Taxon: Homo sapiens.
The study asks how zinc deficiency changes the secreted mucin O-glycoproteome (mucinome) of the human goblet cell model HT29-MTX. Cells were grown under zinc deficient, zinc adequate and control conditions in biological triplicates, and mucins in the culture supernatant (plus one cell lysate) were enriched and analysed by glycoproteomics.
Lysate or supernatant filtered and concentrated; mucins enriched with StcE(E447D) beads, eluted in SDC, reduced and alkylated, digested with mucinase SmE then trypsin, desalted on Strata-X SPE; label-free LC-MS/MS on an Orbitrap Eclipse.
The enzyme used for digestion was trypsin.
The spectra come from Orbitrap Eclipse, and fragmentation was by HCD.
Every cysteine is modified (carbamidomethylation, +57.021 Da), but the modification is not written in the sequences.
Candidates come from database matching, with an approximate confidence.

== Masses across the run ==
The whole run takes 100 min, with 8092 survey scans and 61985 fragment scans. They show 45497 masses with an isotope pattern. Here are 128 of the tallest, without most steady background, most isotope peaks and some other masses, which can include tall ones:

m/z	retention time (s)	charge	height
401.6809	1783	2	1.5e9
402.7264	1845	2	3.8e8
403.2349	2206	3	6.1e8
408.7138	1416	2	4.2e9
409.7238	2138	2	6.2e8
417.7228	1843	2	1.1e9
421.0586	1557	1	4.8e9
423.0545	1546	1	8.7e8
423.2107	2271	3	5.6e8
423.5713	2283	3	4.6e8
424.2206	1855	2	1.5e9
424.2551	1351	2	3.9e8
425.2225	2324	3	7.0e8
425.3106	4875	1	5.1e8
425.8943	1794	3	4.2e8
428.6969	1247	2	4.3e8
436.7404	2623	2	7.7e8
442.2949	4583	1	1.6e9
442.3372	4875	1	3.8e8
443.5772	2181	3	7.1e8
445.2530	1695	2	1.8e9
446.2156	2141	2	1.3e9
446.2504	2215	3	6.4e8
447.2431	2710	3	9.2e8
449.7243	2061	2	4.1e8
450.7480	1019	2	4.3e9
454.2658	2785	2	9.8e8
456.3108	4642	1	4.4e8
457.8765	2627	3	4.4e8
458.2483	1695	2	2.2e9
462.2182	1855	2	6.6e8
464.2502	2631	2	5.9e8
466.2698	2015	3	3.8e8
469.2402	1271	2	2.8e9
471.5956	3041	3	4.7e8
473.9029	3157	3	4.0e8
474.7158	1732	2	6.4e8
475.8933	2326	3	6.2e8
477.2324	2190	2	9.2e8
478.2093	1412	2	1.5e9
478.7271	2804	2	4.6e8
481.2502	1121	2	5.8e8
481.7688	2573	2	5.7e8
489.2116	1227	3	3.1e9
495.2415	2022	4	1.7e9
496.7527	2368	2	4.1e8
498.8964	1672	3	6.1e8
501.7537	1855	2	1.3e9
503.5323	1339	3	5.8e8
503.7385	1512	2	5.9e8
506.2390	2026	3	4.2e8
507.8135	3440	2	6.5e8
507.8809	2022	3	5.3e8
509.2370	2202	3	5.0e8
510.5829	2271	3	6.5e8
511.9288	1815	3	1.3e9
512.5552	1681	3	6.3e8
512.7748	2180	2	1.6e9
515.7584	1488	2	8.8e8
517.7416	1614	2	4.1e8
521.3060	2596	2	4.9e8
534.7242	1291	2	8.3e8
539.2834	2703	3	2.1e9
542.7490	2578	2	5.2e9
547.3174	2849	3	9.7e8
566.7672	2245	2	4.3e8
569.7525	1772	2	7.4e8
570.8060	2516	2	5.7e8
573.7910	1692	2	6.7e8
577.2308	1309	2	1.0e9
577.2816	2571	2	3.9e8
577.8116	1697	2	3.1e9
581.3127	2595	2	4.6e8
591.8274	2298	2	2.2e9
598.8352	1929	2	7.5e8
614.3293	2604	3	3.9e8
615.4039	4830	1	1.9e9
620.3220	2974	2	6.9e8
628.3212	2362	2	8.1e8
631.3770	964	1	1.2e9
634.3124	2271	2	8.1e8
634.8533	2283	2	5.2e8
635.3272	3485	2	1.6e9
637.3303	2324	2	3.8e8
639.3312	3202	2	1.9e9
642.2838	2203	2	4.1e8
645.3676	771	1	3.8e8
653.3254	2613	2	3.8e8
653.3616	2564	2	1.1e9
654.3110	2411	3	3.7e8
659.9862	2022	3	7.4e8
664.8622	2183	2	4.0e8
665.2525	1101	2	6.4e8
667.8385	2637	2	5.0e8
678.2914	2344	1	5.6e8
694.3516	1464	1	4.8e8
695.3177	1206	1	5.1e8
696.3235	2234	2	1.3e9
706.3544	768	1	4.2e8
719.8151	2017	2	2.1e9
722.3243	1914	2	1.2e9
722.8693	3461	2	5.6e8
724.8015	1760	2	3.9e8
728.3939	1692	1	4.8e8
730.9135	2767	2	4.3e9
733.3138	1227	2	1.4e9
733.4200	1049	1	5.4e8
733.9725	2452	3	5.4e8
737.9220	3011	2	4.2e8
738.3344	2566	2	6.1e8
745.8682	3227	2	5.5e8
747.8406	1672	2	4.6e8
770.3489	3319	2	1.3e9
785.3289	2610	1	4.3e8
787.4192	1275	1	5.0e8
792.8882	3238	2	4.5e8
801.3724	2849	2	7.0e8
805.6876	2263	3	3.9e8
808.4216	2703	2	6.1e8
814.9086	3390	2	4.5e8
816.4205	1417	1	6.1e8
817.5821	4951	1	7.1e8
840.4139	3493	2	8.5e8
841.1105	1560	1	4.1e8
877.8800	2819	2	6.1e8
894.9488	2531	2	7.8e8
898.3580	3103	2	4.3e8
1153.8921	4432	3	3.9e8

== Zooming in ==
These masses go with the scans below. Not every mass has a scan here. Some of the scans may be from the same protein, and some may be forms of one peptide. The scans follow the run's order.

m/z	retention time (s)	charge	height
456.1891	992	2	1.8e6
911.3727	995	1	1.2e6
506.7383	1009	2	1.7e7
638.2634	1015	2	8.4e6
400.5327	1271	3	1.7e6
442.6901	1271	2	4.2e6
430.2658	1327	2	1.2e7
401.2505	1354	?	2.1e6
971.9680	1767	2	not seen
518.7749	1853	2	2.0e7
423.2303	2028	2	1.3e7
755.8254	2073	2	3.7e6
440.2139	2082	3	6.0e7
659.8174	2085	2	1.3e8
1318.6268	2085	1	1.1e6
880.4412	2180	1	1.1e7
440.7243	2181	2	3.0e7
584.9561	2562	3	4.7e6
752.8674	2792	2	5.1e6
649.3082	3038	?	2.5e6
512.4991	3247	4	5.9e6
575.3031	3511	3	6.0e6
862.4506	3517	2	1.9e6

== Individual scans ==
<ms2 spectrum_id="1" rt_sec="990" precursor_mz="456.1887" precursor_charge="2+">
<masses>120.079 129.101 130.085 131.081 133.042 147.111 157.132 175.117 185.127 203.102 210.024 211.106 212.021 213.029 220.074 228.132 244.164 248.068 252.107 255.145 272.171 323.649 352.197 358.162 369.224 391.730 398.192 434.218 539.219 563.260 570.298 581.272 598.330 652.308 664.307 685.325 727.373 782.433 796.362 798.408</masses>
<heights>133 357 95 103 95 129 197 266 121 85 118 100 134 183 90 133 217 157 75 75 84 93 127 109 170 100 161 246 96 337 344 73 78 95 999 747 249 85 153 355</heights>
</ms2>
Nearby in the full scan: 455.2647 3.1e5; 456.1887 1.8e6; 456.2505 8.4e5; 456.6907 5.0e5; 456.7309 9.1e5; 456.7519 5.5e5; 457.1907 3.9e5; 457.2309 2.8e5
Fragment matches: 175.117 y1, 434.218 y3, 563.260 y4, 664.307 y5, 248.068 b2, 323.649 y5-H2O(2+), 220.074 a2, 133.042 immonium C(cam)
Interpretation: SCTECVR
Estimated confidence: 95%
Protein: Integrin beta-4 (ITGB4, P16144)

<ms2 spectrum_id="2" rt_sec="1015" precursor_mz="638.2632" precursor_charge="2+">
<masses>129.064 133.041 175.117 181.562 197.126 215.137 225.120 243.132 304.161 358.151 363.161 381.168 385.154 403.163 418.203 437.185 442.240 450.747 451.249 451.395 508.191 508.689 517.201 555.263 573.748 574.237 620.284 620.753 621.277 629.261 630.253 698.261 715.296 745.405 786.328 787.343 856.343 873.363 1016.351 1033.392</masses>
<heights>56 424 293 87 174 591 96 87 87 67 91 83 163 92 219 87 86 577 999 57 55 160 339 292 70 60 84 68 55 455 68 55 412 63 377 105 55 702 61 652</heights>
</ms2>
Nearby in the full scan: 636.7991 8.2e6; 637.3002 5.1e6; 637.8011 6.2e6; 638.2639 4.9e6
Fragment matches: 175.117 y1, 304.161 y2, 418.203 y3, 555.263 y4, 715.296 y5, 358.151 y5(2+), 786.328 y6, 873.363 y7, 437.185 y7(2+), 1033.392 y8, 517.201 y8(2+), 573.748 y9(2+), 243.132 b2, 403.163 b3, 698.261 y5-NH3, 856.343 y7-NH3, 508.191 y8-H2O(2+), 508.689 y8-NH3(2+), 225.120 b2-H2O, 385.154 b3-H2O, 215.137 a2, 629.261 precursor-H2O(2+)
Interpretation: ELCSACHNER
Estimated confidence: 99%
Protein: Sulfhydryl oxidase 1 (QSOX1, O00391)

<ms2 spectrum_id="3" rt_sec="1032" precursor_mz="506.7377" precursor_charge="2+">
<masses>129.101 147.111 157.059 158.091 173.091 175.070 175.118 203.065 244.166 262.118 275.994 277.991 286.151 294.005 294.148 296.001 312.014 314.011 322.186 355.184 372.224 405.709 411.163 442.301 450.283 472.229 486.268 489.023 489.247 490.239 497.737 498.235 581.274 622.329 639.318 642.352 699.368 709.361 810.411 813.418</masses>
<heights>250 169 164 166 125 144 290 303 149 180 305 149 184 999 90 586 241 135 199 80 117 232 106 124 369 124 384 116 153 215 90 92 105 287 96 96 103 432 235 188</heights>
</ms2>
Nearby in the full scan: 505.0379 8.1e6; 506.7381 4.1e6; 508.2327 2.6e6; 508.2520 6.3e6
Fragment matches: 147.111 y1, 450.283 y3, 622.329 y5, 709.361 y6, 355.184 y6(2+), 810.411 y7, 405.709 y7(2+), 203.065 b2, 129.101 y1-H2O, 175.070 a2, 497.737 precursor-H2O(2+), 498.235 precursor-H2O(2+)+i
Interpretation: SDTSGDFRK
Estimated confidence: 99%
Protein: Annexin A2 (ANXA2, P07355) (or a close relative)
Likely interfering peptide: EAGGGGVGGPGAK, 2+, precursor 507.25. Ions: 372.224 y4, 486.268 y6, 642.352 y8, 813.418 y11

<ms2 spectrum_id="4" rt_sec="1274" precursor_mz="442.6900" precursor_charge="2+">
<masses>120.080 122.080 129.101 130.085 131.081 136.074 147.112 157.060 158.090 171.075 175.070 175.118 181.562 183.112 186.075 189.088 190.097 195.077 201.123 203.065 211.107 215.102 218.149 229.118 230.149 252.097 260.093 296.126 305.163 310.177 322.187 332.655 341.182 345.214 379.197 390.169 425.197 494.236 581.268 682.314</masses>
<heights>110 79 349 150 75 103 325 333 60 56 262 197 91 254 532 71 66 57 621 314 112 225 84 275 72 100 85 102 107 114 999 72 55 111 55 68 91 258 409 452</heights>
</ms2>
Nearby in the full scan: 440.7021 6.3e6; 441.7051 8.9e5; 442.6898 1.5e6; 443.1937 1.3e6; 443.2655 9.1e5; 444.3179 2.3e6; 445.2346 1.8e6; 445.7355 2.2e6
Relative to scan 3, this peptide measures about 128.10 Da lighter. The peaks in common include scan 3's b2. Moved by the same mass: that scan's y3 to 322.187 (y2 here), y5 to 494.236 (y4 here), y6 to 581.268 (y5 here), y7 to 682.314 (y6 here).
Fragment matches: 175.118 y1, 322.187 y2, 494.236 y4, 581.268 y5, 682.314 y6, 203.065 b2, 158.090 y1-NH3, 305.163 y2-NH3, 332.655 y6-H2O(2+), 390.169 y7-H2O(2+), 175.070 a2, 171.075 int(TS-H2O), 189.088 int(TS), 120.080 immonium F
Interpretation: SDTSGDFR
Estimated confidence: 99%
Protein: Annexin A2 (ANXA2, P07355) (or a close relative)

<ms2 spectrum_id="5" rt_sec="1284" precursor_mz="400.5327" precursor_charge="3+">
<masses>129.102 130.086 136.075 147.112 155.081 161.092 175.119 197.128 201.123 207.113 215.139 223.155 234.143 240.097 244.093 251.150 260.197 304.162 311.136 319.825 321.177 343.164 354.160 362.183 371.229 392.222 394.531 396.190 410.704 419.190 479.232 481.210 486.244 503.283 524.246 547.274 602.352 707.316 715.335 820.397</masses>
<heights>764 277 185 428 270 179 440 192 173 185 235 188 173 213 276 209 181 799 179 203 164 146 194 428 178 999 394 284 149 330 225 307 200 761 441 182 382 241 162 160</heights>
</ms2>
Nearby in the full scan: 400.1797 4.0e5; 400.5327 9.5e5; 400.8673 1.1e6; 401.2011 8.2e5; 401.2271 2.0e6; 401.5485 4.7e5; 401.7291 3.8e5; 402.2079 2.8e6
Fragment matches: 175.119 y1, 304.162 y2, 419.190 y3, 707.316 y5, 354.160 y5(2+), 820.397 y6, 410.704 y6(2+), 479.232 y7(2+), 319.825 y7(3+), 362.183 b3-H2O, 215.139 a2, 394.531 precursor-H2O(3+)
Interpretation: EIHLCKDER
Estimated confidence: 99%
Protein: Syntenin-2 (SDCBP2, Q9H190)

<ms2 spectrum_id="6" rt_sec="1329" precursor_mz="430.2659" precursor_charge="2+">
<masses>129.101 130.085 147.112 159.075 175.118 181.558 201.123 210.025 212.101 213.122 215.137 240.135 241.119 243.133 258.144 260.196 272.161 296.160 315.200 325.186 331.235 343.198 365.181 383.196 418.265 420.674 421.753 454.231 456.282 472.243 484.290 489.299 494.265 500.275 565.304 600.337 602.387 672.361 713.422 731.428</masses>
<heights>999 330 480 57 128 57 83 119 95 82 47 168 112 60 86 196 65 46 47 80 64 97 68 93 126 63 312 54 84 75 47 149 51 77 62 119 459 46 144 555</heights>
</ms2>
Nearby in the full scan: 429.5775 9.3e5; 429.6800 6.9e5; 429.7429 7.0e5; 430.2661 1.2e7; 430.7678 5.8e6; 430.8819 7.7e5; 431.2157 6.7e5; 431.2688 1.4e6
Fragment matches: 147.112 y1, 260.196 y2, 331.235 y3, 418.265 y4, 489.299 y5, 602.387 y6, 731.428 y7, 258.144 b2, 600.337 b6, 713.422 b7, 129.101 y1-H2O, 130.085 y1-NH3, 201.123 y4-NH3(2+), 240.135 b2-H2O, 241.119 b2-NH3, 213.122 b4-NH3(2+), 421.753 precursor-NH3(2+), 159.075 int(AS), 215.137 int(EL-CO), 243.133 int(EL), 272.161 int(LAS), 343.198 int(LASA)
Interpretation: KELASALK
Estimated confidence: 99%
Protein: Annexin A2 (ANXA2, P07355) (or a close relative)

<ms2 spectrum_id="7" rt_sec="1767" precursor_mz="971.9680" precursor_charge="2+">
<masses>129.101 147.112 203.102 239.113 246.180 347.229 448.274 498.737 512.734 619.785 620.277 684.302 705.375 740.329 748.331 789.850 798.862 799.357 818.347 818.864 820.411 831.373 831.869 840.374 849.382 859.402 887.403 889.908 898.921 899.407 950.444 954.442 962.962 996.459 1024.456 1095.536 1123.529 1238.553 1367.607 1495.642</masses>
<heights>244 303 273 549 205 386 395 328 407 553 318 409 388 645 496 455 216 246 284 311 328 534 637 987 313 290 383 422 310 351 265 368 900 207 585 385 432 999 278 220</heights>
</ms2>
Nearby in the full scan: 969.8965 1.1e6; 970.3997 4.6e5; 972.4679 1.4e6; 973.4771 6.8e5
Fragment matches: 147.112 y1, 246.180 y2, 347.229 y3, 448.274 y4, 705.375 y6, 820.411 y7, 239.113 b2, 740.329 b6, 887.403 b7, 1024.456 b8, 512.734 b8(2+), 1123.529 b9, 1238.553 b10, 619.785 b10(2+), 1367.607 b11, 684.302 b11(2+), 1495.642 b12, 748.331 b12(2+), 798.862 b13(2+), 849.382 b14(2+), 898.921 b15(2+), 129.101 y1-H2O, 789.850 b13-H2O(2+), 840.374 b14-H2O(2+), 889.908 b15-H2O(2+), 859.402 a7, 996.459 a8, 1095.536 a9, 962.962 precursor-H2O(2+), 203.102 int(TT), 799.357 b13(2+)+i
Interpretation: HTTERDFHVDEQTTVK
Estimated confidence: 99%
Protein: Alpha-1-antiproteinase (SERPINA1, P34955, Bos taurus), a common contaminant

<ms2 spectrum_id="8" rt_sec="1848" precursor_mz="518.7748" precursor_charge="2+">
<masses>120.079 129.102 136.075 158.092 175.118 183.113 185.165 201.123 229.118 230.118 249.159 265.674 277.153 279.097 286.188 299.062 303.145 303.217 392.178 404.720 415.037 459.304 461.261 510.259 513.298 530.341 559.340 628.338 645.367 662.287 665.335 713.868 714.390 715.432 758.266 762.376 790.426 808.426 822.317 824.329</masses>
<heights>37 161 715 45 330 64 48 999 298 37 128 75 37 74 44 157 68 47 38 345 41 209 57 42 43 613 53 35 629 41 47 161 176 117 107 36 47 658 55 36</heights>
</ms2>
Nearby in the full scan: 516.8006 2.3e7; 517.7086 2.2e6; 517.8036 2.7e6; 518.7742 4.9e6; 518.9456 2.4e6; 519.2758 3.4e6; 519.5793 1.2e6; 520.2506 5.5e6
Fragment matches: 175.118 y1, 303.217 y2, 459.304 y4, 530.341 y5, 265.674 y5(2+), 645.367 y6, 808.426 y7, 404.720 y7(2+), 461.261 y8(2+), 229.118 b2, 392.178 b3, 158.092 y1-NH3, 286.188 y2-NH3, 628.338 y6-NH3, 790.426 y7-H2O, 201.123 a2, 510.259 precursor-NH3(2+), 249.159 int(LY-CO), 277.153 int(LY), 279.097 int(YD), 136.075 immonium Y
Interpretation: DLYDAGVKR
Estimated confidence: 99%
Protein: Annexin A2 (ANXA2, P07355) (or a close relative)

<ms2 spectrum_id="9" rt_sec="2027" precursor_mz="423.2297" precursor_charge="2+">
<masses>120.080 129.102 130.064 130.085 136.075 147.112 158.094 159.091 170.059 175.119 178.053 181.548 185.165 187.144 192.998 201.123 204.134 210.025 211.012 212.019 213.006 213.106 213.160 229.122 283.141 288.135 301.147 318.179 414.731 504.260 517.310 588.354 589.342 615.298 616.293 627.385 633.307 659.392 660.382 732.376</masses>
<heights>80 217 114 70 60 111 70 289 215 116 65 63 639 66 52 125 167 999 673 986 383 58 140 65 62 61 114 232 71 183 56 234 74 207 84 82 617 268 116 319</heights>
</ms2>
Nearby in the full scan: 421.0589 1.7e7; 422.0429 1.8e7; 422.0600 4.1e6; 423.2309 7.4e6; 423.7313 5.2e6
Fragment matches: 147.112 y1, 204.134 y2, 318.179 y3, 504.260 y4, 633.307 y5, 732.376 y6, 213.160 b2, 129.102 y1-H2O, 130.085 y1-NH3, 301.147 y3-NH3, 615.298 y5-H2O, 185.165 a2, 159.091 immonium W
Interpretation: IVEWNGK
Estimated confidence: 99%
Protein: Lysosome membrane protein 2 (SCARB2, Q14108)

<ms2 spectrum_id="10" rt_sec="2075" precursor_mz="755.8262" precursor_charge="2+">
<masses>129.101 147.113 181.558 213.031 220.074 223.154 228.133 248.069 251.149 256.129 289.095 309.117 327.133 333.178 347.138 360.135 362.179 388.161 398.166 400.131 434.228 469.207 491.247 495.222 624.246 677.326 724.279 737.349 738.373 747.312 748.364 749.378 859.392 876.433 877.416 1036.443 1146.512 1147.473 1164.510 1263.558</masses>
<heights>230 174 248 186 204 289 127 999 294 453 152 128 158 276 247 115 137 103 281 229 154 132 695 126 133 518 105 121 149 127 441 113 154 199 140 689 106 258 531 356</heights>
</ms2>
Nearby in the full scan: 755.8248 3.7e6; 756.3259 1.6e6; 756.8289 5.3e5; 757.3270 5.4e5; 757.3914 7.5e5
Fragment matches: 147.113 y1, 333.178 y3, 434.228 y4, 491.247 y5, 677.326 y6, 748.364 y7, 1036.443 y9, 1164.510 y10, 248.069 b2, 347.138 b3, 129.101 y1-H2O, 859.392 y8-NH3, 220.074 a2, 747.312 precursor-NH3(2+), 228.133 int(VQ), 289.095 int(QC), 360.135 int(CQA)
Interpretation: SCVQCQAWGTGEK
Estimated confidence: 99%
Protein: Integrin beta-4 (ITGB4, P16144)

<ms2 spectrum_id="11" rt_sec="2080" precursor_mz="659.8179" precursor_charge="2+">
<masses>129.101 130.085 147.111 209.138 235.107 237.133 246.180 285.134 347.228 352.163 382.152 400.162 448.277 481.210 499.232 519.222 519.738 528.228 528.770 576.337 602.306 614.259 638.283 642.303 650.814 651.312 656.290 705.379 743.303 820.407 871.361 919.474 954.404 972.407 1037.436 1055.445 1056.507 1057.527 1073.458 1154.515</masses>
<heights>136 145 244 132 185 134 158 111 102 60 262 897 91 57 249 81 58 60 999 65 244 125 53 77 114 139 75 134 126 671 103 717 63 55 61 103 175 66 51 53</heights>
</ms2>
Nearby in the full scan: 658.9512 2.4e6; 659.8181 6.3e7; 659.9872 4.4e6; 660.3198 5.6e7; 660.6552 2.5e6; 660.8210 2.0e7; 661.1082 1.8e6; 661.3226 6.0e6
Relative to scan 7, this peptide measures about 624.30 Da lighter. Recurring here: scan 7's y1, y2, y3, y4, y6 and y7. Moved by the same mass: that scan's b8 to 400.162 (b3 here), b9 to 499.232 (b4 here), b10 to 614.259 (b5 here), b11 to 743.303 (b6 here), b12 to 871.361 (b7 here).
Fragment matches: 147.111 y1, 246.180 y2, 347.228 y3, 448.277 y4, 576.337 y5, 705.379 y6, 820.407 y7, 919.474 y8, 528.770 y9(2+), 602.306 y10(2+), 400.162 b3, 499.232 b4, 614.259 b5, 743.303 b6, 871.361 b7, 972.407 b8, 1073.458 b9, 129.101 y1-H2O, 130.085 y1-NH3, 382.152 b3-H2O, 954.404 b8-H2O, 1055.445 b9-H2O, 528.228 b9-H2O(2+), 1154.515 b10-H2O, 235.107 a2, 650.814 precursor-H2O(2+), 651.312 precursor-NH3(2+), 209.138 int(HV-CO), 237.133 int(HV), 285.134 int(FH), 352.163 int(HVD)
Interpretation: DFHVDEQTTVK
Estimated confidence: 99%
Protein: Alpha-1-antiproteinase (SERPINA1, P34955, Bos taurus), a common contaminant

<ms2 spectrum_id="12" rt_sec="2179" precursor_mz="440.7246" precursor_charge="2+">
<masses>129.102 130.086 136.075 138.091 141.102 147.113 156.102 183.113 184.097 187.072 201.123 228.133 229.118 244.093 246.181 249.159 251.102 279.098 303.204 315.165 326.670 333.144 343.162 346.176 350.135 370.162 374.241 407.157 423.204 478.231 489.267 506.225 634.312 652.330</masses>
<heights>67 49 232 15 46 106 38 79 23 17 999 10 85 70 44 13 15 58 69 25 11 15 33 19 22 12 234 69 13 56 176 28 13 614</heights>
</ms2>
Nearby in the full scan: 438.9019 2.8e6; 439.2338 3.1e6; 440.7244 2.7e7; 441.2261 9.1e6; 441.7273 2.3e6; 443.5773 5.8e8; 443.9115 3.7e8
Relative to scan 8, the neutral mass is about 156.10 Da lighter. The peaks in common include scan 8's b2. Moved by the same mass: that scan's y2 to 147.113 (y1 here), y4 to 303.204 (y3 here), y5 to 374.241 (y4 here), y6 to 489.267 (y5 here), y7 to 652.330 (y6 here).
Fragment matches: 147.113 y1, 246.181 y2, 303.204 y3, 374.241 y4, 489.267 y5, 652.330 y6, 326.670 y6(2+), 229.118 b2, 129.102 y1-H2O, 130.086 y1-NH3, 201.123 a2, 187.072 int(DA), 228.133 int(AGV), 244.093 int(DAG), 251.102 int(YD-CO), 279.098 int(YD), 343.162 int(DAGV), 350.135 int(YDA), 407.157 int(YDAG), 136.075 immonium Y
Interpretation: DLYDAGVK
Estimated confidence: 99%
Protein: Annexin A2 (ANXA2, P07355) (or a close relative)

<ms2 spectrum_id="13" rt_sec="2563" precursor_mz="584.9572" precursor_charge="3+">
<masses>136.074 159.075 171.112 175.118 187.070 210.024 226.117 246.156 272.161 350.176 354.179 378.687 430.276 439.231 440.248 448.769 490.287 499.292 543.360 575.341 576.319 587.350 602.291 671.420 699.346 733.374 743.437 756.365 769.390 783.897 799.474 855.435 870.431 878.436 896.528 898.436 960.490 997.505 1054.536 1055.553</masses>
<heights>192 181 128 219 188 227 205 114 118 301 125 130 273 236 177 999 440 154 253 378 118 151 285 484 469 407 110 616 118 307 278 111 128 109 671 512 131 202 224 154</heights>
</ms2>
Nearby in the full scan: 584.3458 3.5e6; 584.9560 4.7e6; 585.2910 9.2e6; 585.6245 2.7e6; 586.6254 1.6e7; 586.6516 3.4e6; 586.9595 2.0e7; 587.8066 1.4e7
Fragment matches: 175.118 y1, 439.231 y3, 602.291 y4, 699.346 y5, 350.176 y5(2+), 756.365 y6, 378.687 y6(2+), 855.435 y7, 733.374 y12(2+), 783.897 y13(2+), 187.070 b2, 769.390 b7, 898.436 b8, 997.505 b9, 159.075 a2, 870.431 a8, 136.074 immonium Y
Interpretation: GETPRVEEVGPYTYR
Estimated confidence: 99%
Protein: Lysosome membrane protein 2 (SCARB2, Q14108)

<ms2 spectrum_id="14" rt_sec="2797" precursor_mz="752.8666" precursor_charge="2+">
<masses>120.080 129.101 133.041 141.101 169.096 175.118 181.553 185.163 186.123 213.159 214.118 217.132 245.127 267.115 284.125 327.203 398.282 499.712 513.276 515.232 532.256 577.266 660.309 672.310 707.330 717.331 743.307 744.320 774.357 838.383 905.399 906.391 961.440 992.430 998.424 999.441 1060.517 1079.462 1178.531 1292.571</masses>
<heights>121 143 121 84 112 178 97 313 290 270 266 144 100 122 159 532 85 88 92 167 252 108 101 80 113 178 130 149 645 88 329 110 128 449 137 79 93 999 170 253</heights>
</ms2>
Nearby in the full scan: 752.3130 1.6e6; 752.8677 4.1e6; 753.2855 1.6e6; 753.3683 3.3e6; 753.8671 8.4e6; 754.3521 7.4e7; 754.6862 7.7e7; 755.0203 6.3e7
Fragment matches: 175.118 y1, 532.256 y4, 660.309 y6, 717.331 y7, 774.357 y8, 905.399 y9, 992.430 y10, 1079.462 y11, 1178.531 y12, 1292.571 y13, 213.159 b2, 327.203 b3, 515.232 y4-NH3, 185.163 a2, 141.101 int(AP-CO), 169.096 int(AP), 186.123 int(VN-CO), 214.118 int(VN)
Interpretation: LVNVSSMGGGAPMER
Estimated confidence: 99%
Protein: 17-beta-hydroxysteroid dehydrogenase type 2 (HSD17B2, P37059)

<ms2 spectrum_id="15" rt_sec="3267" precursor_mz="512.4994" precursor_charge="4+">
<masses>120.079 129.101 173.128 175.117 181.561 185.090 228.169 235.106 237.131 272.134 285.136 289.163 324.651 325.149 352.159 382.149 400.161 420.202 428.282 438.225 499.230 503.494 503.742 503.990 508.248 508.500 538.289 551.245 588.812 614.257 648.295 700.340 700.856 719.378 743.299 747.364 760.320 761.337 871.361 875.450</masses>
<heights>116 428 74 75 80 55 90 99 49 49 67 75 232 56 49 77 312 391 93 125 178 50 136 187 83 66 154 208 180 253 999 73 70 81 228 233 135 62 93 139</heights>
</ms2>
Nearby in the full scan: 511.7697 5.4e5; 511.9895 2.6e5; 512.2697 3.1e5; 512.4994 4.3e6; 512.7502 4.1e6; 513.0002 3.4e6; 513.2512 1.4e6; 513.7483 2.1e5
Relative to scan 11, the neutral mass is about 728.35 Da heavier. The peaks in common include that scan's b3, b4, b5, b6 and b7. Moved by the same mass: that scan's y1 to 875.450 (y7 here).
Fragment matches: 175.117 y1, 289.163 y2, 420.202 y3, 551.245 y4, 648.295 y5, 324.651 y5(2+), 747.364 y6, 875.450 y7, 438.225 y7(2+), 538.289 y9(2+), 588.812 y10(2+), 400.161 b3, 499.230 b4, 614.257 b5, 743.299 b6, 871.361 b7, 700.340 b12(2+), 272.134 y2-NH3, 382.149 b3-H2O, 235.106 a2, 508.248 precursor-NH3(4+), 228.169 int(VK), 285.136 int(FH), 352.159 int(HVD), 120.079 immonium F, 508.500 precursor-NH3(4+)+i
Interpretation: DFHVDEQTTVKVPMMNR
Estimated confidence: 99%
Protein: Alpha-1-antiproteinase (SERPINA1, P34955, Bos taurus), a common contaminant

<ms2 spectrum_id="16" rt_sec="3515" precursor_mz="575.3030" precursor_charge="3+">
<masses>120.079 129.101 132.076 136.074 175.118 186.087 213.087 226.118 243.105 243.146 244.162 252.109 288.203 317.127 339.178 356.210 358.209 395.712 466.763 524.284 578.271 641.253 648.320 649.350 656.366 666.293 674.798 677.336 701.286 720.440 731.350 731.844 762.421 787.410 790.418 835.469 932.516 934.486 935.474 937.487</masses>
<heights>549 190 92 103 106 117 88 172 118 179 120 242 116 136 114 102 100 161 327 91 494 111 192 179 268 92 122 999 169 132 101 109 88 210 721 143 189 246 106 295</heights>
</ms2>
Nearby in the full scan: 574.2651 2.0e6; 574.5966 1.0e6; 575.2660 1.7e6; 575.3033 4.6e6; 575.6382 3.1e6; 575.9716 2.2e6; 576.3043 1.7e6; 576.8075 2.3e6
Fragment matches: 244.162 y2, 358.209 y3, 656.366 y6, 787.410 y7, 934.486 y8, 524.284 y9(2+), 252.109 b2, 578.271 b6, 677.336 b7, 339.178 b7(2+), 790.418 b8, 395.712 b8(2+), 937.487 b9, 762.421 a8, 186.087 int(GQ), 243.146 int(NK), 317.127 int(MGQ), 120.079 immonium F
Interpretation: HNPTGAVLFMGQINKP
Estimated confidence: 99%
Protein: Glia-derived nexin (SERPINE2, P07093)

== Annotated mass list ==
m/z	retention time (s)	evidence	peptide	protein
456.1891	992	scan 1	SCTECVR	ITGB4
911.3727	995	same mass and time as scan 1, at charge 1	SCTECVR	ITGB4
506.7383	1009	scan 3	SDTSGDFRK	ANXA2 (or a close relative)
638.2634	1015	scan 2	ELCSACHNER	QSOX1
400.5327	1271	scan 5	EIHLCKDER	SDCBP2
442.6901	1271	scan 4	SDTSGDFR	ANXA2 (or a close relative)
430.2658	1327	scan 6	KELASALK	ANXA2 (or a close relative)
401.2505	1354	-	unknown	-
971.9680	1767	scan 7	HTTERDFHVDEQTTVK	SERPINA1 of Bos taurus, a contaminant
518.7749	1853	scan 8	DLYDAGVKR	ANXA2 (or a close relative)
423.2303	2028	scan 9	IVEWNGK	SCARB2
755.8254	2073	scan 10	SCVQCQAWGTGEK	ITGB4
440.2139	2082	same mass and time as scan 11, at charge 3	DFHVDEQTTVK	SERPINA1 of Bos taurus, a contaminant
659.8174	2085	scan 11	DFHVDEQTTVK	SERPINA1 of Bos taurus, a contaminant
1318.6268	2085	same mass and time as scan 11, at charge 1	DFHVDEQTTVK	SERPINA1 of Bos taurus, a contaminant
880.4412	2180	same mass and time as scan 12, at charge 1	DLYDAGVK	ANXA2 (or a close relative)
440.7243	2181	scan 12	DLYDAGVK	ANXA2 (or a close relative)
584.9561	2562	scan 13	GETPRVEEVGPYTYR	SCARB2
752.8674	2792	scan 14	LVNVSSMGGGAPMER	HSD17B2
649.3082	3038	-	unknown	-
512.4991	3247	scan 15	DFHVDEQTTVKVPMMNR	SERPINA1 of Bos taurus, a contaminant
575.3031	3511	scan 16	HNPTGAVLFMGQINKP	SERPINE2
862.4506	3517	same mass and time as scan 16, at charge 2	HNPTGAVLFMGQINKP	SERPINE2

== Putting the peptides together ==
- Scans 1 and 10: 2 peptides of Integrin beta-4 (ITGB4, P16144). These scans cover residues 37-43 and 631-643 of its 1822 residues.
- Scans 3, 4, 6, 8 and 12: 5 peptides of Annexin A2 (ANXA2, P07355). These scans cover residues 81-88, 161-169 and 197-205 of its 339 residues. Each could also come from a close relative.
- Scans 7, 11 and 15: 3 peptides of Alpha-1-antiproteinase (SERPINA1, P34955, Bos taurus), a common contaminant. These scans cover residues 224-245 of its 416 residues.
- Scans 9 and 13: 2 peptides of Lysosome membrane protein 2 (SCARB2, Q14108). These scans cover residues 78-92 and 228-234 of its 478 residues.